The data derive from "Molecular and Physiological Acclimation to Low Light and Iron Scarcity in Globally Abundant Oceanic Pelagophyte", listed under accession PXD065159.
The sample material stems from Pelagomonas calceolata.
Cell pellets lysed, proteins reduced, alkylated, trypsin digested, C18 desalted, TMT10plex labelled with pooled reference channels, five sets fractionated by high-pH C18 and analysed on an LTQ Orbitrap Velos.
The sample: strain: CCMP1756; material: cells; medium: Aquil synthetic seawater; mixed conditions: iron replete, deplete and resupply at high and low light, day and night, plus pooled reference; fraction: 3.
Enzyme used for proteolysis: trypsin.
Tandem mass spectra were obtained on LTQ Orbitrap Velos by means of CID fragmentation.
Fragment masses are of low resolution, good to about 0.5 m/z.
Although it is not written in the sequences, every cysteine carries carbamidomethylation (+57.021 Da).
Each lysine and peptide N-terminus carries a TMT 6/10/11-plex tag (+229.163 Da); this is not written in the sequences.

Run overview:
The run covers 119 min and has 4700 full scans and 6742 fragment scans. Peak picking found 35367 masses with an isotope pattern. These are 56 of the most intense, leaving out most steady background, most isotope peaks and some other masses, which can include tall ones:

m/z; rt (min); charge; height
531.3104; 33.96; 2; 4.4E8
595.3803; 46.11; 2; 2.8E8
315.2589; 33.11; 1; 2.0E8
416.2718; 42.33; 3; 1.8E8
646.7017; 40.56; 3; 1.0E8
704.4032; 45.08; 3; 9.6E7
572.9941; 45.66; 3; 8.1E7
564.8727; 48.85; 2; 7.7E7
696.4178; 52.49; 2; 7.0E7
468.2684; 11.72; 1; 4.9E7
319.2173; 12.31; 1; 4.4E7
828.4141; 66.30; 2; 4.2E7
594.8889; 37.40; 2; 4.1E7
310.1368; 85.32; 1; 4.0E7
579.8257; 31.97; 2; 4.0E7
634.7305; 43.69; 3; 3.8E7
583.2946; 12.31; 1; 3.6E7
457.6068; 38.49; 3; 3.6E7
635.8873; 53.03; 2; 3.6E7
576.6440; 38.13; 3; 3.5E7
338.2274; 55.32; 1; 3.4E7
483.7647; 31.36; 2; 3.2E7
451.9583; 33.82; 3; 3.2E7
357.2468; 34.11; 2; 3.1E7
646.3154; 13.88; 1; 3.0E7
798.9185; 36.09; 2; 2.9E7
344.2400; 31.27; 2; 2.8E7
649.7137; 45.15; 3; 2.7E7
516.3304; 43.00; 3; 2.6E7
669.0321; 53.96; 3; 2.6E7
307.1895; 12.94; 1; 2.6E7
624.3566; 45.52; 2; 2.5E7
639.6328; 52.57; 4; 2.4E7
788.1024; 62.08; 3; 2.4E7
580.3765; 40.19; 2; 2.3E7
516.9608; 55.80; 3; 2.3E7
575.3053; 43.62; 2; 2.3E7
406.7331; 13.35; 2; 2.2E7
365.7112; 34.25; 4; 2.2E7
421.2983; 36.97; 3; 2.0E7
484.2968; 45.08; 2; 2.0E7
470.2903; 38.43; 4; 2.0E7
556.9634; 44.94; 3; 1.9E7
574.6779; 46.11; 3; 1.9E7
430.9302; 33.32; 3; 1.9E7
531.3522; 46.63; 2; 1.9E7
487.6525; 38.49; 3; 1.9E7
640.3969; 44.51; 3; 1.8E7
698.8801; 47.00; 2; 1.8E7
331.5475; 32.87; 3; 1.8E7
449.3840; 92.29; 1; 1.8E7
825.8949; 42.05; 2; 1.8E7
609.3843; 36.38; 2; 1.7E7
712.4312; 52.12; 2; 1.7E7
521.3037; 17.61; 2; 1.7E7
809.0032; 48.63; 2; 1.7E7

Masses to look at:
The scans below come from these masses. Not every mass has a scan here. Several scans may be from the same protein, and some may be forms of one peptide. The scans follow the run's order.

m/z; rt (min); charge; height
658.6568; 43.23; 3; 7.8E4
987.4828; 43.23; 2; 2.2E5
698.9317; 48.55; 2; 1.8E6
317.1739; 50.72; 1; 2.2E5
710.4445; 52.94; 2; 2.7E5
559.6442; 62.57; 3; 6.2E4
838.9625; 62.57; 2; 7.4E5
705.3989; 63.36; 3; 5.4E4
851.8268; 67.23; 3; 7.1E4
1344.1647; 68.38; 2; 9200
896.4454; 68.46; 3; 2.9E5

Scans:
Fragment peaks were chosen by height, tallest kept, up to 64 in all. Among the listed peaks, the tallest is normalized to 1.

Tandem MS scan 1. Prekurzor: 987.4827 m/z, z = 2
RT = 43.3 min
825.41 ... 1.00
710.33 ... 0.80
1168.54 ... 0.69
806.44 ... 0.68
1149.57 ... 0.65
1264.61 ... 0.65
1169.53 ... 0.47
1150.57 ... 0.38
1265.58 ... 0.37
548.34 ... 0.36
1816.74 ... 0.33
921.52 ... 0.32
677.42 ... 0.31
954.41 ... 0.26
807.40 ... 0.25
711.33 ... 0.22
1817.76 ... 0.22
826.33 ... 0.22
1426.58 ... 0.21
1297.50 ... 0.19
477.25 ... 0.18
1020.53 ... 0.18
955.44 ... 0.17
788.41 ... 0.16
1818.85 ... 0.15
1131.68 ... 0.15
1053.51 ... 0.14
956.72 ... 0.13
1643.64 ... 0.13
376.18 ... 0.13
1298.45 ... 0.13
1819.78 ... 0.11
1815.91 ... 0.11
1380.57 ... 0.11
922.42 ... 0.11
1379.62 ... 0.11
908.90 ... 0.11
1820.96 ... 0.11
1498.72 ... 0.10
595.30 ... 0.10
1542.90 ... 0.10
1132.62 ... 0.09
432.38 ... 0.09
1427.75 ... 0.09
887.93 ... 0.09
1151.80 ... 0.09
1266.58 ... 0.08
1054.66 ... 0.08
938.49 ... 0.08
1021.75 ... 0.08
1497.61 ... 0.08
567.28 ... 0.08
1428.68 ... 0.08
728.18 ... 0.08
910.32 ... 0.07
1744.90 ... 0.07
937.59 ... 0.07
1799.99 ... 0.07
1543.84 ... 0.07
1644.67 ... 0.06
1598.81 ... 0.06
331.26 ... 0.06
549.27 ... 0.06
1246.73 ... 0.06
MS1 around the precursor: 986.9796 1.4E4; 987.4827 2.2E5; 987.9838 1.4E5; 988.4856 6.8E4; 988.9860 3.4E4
Fragment matches: 376.18 (y1 +K), 477.25 (y2 +T), 548.34 (y3 +A), 677.42 (y4 +E), 806.44 (y5 +E), 921.52 (y6 +D), 1020.53 (y7 +V), 1149.57 (y8 +E), 1264.61 (y9 +D), 1379.62 (y10 +D), 1643.64 (y12 +TY), 331.26 (b1 +T), 432.38 (b2 +T), 595.30 (b3 +Y), 710.33 (b4 +D), 825.41 (b5 +D), 954.41 (b6 +E), 1053.51 (b7 +V), 1168.54 (b8 +D), 1297.50 (b9 +E), 1426.58 (b10 +E), 1497.61 (b11 +A), 1598.81 (b12 +T), 788.41 (y5-H2O), 1246.73 (y9-H2O), 567.28 (a3), 549.27 (y3 isotope), 711.33 (b4 isotope), 826.33 (b5 isotope), 922.42 (y6 isotope), 955.44 (b6 isotope), 1054.66 (b7 isotope), 1150.57 (y8 isotope), 1169.53 (b8 isotope), 1265.58 (y9 isotope), 1298.45 (b9 isotope), 1380.57 (y10 isotope), 1427.75 (b10 isotope), 1644.67 (y12 isotope)
Top candidate: TTYDDEVDEEATK
Est. probability: 99%
Source protein: Histidine kinase/HSP90-like ATPase domain-containing protein (PECAL_2P31250, A0A8J2SGX1)

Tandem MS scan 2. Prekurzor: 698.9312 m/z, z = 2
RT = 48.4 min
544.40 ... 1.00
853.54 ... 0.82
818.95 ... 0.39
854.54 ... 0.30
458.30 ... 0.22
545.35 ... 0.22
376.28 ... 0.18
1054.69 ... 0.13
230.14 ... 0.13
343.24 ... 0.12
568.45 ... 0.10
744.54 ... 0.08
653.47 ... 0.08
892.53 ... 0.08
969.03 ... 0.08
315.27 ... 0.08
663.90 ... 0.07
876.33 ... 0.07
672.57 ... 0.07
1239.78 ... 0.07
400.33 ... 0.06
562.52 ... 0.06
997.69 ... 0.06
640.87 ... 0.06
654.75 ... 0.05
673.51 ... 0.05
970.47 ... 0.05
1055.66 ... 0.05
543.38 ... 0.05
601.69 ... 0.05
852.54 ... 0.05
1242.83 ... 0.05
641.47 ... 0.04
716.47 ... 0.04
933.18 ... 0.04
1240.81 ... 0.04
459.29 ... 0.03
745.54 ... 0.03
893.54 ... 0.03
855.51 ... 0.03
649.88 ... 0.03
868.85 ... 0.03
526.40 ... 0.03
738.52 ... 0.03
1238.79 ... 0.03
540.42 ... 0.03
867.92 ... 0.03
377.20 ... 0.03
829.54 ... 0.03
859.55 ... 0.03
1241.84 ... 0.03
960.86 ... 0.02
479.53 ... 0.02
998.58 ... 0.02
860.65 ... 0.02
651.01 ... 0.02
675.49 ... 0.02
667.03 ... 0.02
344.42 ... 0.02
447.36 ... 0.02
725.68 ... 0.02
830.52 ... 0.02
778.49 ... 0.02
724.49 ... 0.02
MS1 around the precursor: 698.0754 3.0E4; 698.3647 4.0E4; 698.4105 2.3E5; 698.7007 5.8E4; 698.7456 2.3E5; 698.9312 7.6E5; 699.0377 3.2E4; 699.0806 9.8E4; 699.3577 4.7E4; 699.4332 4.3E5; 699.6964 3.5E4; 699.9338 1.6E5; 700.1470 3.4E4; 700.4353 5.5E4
Fragment matches: 376.28 (y1 +K), 447.36 (y2 +A), 544.40 (y3 +P), 716.47 (y5 +GD), 829.54 (y6 +L), 997.69 (y8 +PA), 1054.69 (y9 +G), 343.24 (b1 +I), 400.33 (b2 +G), 568.45 (b4 +PA), 738.52 (b6 +LG), 853.54 (b7 +D), 526.40 (y3-H2O), 641.47 (y4-H2O), 315.27 (a1), 540.42 (a4), 653.47 (a5), 377.20 (y1 isotope), 545.35 (y3 isotope), 854.54 (b7 isotope), 998.58 (y8 isotope), 1055.66 (y9 isotope)
Top candidate: IGPALGDPAK
Est. probability: 99%
Source protein: ABM domain-containing protein (PCAL00307_LOCUS11708, A0A6S8UZZ7)

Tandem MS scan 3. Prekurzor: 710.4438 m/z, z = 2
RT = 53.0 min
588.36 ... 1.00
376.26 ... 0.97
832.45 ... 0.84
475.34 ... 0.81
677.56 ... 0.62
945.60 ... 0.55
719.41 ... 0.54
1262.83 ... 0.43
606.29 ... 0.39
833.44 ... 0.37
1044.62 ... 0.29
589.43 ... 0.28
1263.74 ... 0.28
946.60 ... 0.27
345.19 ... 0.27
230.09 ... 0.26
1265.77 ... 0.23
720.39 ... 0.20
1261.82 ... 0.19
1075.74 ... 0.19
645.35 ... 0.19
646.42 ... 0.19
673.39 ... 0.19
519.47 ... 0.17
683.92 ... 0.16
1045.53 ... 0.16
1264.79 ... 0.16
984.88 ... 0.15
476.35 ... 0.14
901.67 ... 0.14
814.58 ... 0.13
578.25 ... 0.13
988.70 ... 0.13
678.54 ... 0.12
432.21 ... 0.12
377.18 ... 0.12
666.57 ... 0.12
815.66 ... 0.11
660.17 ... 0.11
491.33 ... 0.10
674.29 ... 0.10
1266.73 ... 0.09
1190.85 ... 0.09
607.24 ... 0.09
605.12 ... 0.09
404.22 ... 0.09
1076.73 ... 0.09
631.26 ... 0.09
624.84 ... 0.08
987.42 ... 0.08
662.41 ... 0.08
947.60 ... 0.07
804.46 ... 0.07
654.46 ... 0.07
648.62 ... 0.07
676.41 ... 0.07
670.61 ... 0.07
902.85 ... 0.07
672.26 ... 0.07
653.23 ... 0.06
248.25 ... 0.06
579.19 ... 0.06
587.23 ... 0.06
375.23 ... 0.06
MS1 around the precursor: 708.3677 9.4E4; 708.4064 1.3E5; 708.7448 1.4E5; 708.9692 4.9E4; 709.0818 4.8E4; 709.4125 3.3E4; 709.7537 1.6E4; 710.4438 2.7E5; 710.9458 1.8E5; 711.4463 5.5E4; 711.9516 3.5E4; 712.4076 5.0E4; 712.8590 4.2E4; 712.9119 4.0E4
Fragment matches: 376.26 (y1 +K), 475.34 (y2 +V), 588.36 (y3 +I), 814.58 (y5 +LI), 901.67 (y6 +S), 988.70 (y7 +S), 1075.74 (y8 +S), 345.19 (b1 +D), 432.21 (b2 +S), 606.29 (b4 +SS), 719.41 (b5 +L), 832.45 (b6 +I), 945.60 (b7 +I), 1044.62 (b8 +V), 404.22 (a2), 491.33 (a3), 804.46 (a6), 377.18 (y1 isotope), 476.35 (y2 isotope), 589.43 (y3 isotope), 607.24 (b4 isotope), 720.39 (b5 isotope), 833.44 (b6 isotope), 902.85 (y6 isotope), 946.60 (b7 isotope), 1045.53 (b8 isotope), 1076.73 (y8 isotope)
Top candidate: DSSSLIIVK
Est. probability: 99%
Source protein: Damage-control phosphatase ARMT1-like metal-binding domain-containing protein (PCAL00307_LOCUS6745, A0A7S4E5W3)

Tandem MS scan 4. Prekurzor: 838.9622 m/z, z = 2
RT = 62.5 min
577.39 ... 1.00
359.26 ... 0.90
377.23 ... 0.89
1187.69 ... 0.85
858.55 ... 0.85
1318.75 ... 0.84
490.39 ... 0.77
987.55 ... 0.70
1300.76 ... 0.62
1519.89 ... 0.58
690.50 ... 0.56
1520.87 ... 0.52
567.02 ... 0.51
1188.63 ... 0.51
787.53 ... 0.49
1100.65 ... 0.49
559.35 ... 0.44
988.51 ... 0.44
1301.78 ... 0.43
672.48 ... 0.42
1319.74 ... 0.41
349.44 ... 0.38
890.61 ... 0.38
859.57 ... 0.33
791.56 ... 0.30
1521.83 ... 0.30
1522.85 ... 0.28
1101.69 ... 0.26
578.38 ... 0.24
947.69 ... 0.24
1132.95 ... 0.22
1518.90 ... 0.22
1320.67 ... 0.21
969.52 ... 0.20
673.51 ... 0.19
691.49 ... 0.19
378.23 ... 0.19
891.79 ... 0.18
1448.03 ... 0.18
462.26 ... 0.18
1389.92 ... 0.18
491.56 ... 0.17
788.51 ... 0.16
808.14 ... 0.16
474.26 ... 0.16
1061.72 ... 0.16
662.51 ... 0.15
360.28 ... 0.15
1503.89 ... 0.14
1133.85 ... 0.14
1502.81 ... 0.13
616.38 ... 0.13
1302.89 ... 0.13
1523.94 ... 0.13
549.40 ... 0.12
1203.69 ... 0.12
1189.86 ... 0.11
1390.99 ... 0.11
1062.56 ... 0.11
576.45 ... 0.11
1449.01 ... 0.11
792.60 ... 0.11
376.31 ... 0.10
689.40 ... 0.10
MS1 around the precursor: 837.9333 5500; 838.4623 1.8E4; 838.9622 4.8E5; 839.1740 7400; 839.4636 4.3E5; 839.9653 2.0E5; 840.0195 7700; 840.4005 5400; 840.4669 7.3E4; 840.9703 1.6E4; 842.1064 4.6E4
Fragment matches: 359.26 (y3 +ALR), 474.26 (y4 +D), 616.38 (y6 +AA), 787.53 (y8 +GN), 858.55 (y9 +A), 987.55 (y10 +E), 1100.65 (y11 +I), 1187.69 (y12 +S), 1300.76 (y13 +L), 377.23 (b1 +F), 490.39 (b2 +L), 577.39 (b3 +S), 690.50 (b4 +I), 890.61 (b6 +EA), 947.69 (b7 +G), 1061.72 (b8 +N), 1203.69 (b10 +AA), 1318.75 (b11 +D), 1389.92 (b12 +A), 1502.81 (b13 +L), 969.52 (y10-H2O), 559.35 (b3-H2O), 672.48 (b4-H2O), 349.44 (a1), 462.26 (a2), 549.40 (a3), 662.51 (a4), 791.56 (a5), 360.28 (y3 isotope), 378.23 (b1 isotope), 491.56 (b2 isotope), 578.38 (b3 isotope), 673.51 (b4-H2O isotope), 691.49 (b4 isotope), 788.51 (y8 isotope), 859.57 (y9 isotope), 891.79 (b6 isotope), 988.51 (y10 isotope), 1062.56 (b8 isotope), 1101.69 (y11 isotope), 1188.63 (y12 isotope), 1301.78 (y13 isotope), 1319.74 (b11 isotope), 1390.99 (b12 isotope), 1503.89 (b13 isotope)
Top candidate: FLSIEAGNAADALR
Est. probability: 99%
Source protein: Histidine kinase/HSP90-like ATPase domain-containing protein (PECAL_2P31250, A0A8J2SGX1)

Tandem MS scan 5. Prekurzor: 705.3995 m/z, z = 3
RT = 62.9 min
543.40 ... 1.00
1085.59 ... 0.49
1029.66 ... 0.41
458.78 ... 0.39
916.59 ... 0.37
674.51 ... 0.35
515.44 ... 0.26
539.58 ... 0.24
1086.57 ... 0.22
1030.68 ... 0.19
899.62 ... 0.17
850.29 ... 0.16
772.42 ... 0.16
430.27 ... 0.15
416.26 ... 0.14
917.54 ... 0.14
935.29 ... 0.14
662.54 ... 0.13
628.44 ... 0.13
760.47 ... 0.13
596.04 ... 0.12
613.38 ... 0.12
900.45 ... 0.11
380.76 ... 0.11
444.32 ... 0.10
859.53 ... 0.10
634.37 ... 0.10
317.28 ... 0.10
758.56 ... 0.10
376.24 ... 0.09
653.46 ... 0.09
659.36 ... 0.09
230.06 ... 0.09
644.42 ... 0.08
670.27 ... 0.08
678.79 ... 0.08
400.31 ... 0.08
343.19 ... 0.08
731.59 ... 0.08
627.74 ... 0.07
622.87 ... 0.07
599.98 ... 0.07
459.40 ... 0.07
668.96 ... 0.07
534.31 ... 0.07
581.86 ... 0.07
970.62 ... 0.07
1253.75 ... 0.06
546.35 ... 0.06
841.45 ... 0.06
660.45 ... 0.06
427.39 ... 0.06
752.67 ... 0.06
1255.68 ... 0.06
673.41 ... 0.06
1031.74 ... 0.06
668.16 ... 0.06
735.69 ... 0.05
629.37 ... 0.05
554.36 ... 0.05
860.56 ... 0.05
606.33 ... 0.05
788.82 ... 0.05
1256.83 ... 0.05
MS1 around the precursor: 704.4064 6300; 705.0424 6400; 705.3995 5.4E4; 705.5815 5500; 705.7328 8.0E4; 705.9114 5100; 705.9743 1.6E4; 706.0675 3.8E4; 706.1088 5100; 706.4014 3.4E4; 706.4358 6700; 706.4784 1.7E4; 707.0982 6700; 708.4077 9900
Fragment matches: 317.28 (y3 +AAR), 416.26 (y4 +V), 515.44 (y5 +V), 644.42 (y6 +E), 772.42 (y8 +GA), 1085.59 (y11 +PSE), 543.40 (y11²⁺), 599.98 (y12²⁺ +L), 1255.68 (y13 +G), 628.44 (y13²⁺), 400.31 (b2 +AV), 613.38 (b4 +VN), 760.47 (b5 +F), 380.76 (b5²⁺), 859.53 (b6 +V), 430.27 (b6²⁺), 916.59 (b7 +G), 458.78 (b7²⁺), 1029.66 (b8 +L), 850.29 (b15²⁺), 935.29 (b17²⁺ +VA), 534.31 (y11-H2O²⁺), 668.96 (y14-H2O²⁺), 899.62 (b16²⁺ or b7-NH3), 860.56 (b6 isotope), 917.54 (b7 isotope), 1030.68 (b8 isotope), 1086.57 (y11 isotope), 1256.83 (y13 isotope)
Top candidate: AVVNFVGLPSEGAEVVAAR
Est. probability: 99%
Source protein: Dihydroorotate dehydrogenase (quinone), mitochondrial (PECAL_4P16160, A0A8J2STX0)

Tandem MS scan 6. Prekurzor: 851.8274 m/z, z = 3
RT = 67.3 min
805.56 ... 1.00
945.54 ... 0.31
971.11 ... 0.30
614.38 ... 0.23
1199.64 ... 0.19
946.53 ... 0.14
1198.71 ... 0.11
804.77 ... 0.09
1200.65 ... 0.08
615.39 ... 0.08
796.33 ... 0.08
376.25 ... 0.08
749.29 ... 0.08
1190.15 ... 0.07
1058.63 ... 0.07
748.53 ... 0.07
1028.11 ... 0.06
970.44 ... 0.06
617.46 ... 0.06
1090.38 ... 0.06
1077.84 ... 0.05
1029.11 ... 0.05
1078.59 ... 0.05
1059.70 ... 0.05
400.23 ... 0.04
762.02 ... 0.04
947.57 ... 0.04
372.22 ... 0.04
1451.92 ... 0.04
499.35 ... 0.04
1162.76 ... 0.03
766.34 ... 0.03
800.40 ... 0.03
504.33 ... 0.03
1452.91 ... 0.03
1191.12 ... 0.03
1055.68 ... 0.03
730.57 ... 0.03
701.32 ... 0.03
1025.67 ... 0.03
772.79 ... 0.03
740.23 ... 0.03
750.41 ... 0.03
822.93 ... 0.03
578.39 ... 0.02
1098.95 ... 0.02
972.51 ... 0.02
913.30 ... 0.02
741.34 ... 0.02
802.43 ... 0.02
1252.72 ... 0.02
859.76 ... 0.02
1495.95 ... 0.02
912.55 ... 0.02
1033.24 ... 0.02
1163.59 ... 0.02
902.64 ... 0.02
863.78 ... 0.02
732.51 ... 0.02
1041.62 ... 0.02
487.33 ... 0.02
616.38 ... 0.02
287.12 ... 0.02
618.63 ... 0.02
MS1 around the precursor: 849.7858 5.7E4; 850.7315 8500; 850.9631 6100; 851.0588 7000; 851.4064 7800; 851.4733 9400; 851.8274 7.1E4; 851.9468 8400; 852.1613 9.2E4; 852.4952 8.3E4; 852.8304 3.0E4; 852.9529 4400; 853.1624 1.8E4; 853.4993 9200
Fragment matches: 376.25 (y1 +K), 504.33 (y2 +Q), 617.46 (y3 +L), 730.57 (y4 +I), 1495.95 (y11), 748.53 (y11²⁺), 804.77 (y12²⁺ +L), 1028.11 (y16²⁺), 1077.84 (y17²⁺ +V), 287.12 (b1 +G), 400.23 (b2 +I), 499.35 (b3 +V), 614.38 (b4 +D), 701.32 (b5 +S), 945.54 (b7 +ED), 1058.63 (b8 +L), 578.39 (b9²⁺ +P), 912.55 (b15²⁺), 1025.67 (b17²⁺ +IL), 1055.68 (y7-NH3), 372.22 (a2), 802.43 (a6), 615.39 (b4 isotope), 618.63 (y3 isotope), 946.53 (b7 isotope), 1059.70 (b8 isotope)
Top candidate: GIVDSEDLPLNVGREILQK
Est. probability: 99%
Source protein: Histidine kinase/HSP90-like ATPase domain-containing protein (PECAL_2P31250, A0A8J2SGX1)

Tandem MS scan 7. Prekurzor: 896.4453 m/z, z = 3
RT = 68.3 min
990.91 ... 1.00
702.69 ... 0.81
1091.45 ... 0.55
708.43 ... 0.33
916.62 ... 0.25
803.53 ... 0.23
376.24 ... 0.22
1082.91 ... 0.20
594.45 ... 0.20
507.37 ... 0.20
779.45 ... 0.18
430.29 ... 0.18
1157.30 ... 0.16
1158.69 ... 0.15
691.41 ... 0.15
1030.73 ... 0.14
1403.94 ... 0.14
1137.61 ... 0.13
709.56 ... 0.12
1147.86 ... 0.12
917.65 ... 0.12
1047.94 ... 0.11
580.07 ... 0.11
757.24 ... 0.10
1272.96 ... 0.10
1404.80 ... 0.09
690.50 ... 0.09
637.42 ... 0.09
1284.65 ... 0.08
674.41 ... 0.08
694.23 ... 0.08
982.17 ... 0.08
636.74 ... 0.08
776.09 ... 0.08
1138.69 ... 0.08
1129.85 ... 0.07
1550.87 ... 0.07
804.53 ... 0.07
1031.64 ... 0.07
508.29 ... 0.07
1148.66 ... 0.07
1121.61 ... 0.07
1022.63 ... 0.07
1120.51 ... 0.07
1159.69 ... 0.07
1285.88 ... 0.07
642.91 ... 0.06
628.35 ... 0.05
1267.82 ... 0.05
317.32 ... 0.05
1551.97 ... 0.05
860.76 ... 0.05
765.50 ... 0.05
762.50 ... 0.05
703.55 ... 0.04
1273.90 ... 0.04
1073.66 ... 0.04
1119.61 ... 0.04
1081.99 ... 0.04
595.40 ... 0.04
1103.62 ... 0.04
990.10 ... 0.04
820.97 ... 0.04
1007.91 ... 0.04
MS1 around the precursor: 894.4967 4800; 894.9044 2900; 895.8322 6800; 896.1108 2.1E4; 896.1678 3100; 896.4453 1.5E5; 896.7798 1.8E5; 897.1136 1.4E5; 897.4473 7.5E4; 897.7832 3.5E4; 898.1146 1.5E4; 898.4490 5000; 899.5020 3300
Fragment matches: 376.24 (y1 +K), 507.37 (y2 +M), 594.45 (y3 +S), 708.43 (y4 +N), 779.45 (y5 +A), 1022.63 (y7 +EN), 1137.61 (y8 +D), 1284.65 (y9 +F), 642.91 (y9²⁺), 765.50 (y11²⁺ +NM), 1129.85 (y17²⁺), 317.32 (b1 +S), 430.29 (b2 +L), 674.41 (b4 +PF), 803.53 (b5 +E), 916.62 (b6 +L), 1030.73 (b7 +N), 1158.69 (b8 +Q), 580.07 (b8²⁺), 702.69 (b10²⁺ +NM), 1550.87 (b11 +F), 776.09 (b11²⁺), 990.91 (b15²⁺), 1047.94 (b16²⁺ +N), 1091.45 (b17²⁺ +S), 690.50 (y4-H2O), 691.41 (y4-NH3), 762.50 (y5-NH3), 1119.61 (y8-H2O), 1147.86 (b18-H2O²⁺), 508.29 (y2 isotope), 595.40 (y3 isotope), 709.56 (y4 isotope), 804.53 (b5 isotope), 917.65 (b6 isotope), 1031.64 (b7 isotope), 1138.69 (y8 isotope), 1159.69 (b8 isotope), 1551.97 (b11 isotope)
Top candidate: SLPFELNQNMFDENANSMK
Est. probability: 99%
Source protein: Histidine kinase/HSP90-like ATPase domain-containing protein (PECAL_2P31250, A0A8J2SGX1)

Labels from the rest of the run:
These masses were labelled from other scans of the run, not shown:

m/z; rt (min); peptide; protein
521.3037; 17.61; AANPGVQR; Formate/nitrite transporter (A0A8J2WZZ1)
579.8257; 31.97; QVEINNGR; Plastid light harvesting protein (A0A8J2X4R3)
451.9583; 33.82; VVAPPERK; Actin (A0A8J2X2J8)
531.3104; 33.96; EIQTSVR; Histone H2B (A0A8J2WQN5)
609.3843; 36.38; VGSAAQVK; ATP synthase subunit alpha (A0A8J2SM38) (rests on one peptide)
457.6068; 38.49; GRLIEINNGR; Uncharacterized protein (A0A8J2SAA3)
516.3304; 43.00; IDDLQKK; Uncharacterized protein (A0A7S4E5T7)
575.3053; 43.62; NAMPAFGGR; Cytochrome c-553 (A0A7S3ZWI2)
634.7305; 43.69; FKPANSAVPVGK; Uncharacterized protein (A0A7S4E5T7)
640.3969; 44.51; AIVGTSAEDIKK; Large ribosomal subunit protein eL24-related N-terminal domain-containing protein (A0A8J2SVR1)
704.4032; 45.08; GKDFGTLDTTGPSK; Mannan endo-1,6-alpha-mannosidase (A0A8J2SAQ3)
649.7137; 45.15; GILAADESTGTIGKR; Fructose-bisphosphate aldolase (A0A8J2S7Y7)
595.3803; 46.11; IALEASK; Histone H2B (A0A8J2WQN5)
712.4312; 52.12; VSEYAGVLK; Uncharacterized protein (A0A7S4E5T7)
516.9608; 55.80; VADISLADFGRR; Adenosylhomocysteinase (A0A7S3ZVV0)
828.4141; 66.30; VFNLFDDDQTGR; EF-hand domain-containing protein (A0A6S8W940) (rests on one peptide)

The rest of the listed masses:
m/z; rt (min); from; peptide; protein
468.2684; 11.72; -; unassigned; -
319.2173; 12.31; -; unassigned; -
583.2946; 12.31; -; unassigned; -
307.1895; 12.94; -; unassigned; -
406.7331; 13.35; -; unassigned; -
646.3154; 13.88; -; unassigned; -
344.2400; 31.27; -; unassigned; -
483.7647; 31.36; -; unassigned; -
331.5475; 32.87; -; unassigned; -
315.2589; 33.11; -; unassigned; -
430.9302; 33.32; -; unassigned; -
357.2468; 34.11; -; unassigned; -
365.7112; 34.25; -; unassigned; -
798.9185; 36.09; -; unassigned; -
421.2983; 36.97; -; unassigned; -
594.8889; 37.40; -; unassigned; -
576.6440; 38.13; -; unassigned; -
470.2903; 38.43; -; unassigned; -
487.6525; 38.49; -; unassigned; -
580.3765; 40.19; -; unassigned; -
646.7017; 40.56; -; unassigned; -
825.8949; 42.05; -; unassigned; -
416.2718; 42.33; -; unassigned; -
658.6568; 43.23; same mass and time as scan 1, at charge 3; TTYDDEVDEEATK; Histidine kinase/HSP90-like ATPase domain-containing protein (A0A8J2SGX1)
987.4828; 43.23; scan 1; TTYDDEVDEEATK; Histidine kinase/HSP90-like ATPase domain-containing protein (A0A8J2SGX1)
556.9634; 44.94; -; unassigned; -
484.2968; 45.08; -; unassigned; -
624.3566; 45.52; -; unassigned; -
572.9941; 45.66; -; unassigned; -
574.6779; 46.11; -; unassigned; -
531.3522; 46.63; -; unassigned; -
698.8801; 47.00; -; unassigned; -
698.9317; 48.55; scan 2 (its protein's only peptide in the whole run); IGPALGDPAK; ABM domain-containing protein (A0A6S8UZZ7) (rests on one peptide)
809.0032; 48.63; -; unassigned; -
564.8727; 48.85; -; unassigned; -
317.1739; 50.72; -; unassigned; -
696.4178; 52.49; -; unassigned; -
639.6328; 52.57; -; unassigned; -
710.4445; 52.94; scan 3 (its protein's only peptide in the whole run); DSSSLIIVK; Damage-control phosphatase ARMT1-like metal-binding domain-containing protein (A0A7S4E5W3) (rests on one peptide)
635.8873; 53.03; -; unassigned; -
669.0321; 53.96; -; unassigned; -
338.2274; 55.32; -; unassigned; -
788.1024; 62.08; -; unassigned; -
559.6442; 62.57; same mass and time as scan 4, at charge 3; FLSIEAGNAADALR; Histidine kinase/HSP90-like ATPase domain-containing protein (A0A8J2SGX1)
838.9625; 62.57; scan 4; FLSIEAGNAADALR; Histidine kinase/HSP90-like ATPase domain-containing protein (A0A8J2SGX1)
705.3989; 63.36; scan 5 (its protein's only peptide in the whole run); AVVNFVGLPSEGAEVVAAR; Dihydroorotate dehydrogenase (quinone), mitochondrial (A0A8J2STX0) (rests on one peptide)
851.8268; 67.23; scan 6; GIVDSEDLPLNVGREILQK; Histidine kinase/HSP90-like ATPase domain-containing protein (A0A8J2SGX1)
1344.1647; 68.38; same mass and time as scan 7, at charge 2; SLPFELNQNMFDENANSMK; Histidine kinase/HSP90-like ATPase domain-containing protein (A0A8J2SGX1)
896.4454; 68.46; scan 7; SLPFELNQNMFDENANSMK; Histidine kinase/HSP90-like ATPase domain-containing protein (A0A8J2SGX1)
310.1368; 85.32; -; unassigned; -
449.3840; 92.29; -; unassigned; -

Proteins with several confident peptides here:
- Scans 1, 4, 6 and 7: 4 peptides of Histidine kinase/HSP90-like ATPase domain-containing protein (PECAL_2P31250, A0A8J2SGX1). These scans cover residues 92-105, 255-267, 349-367 and 391-409 of its 713 residues.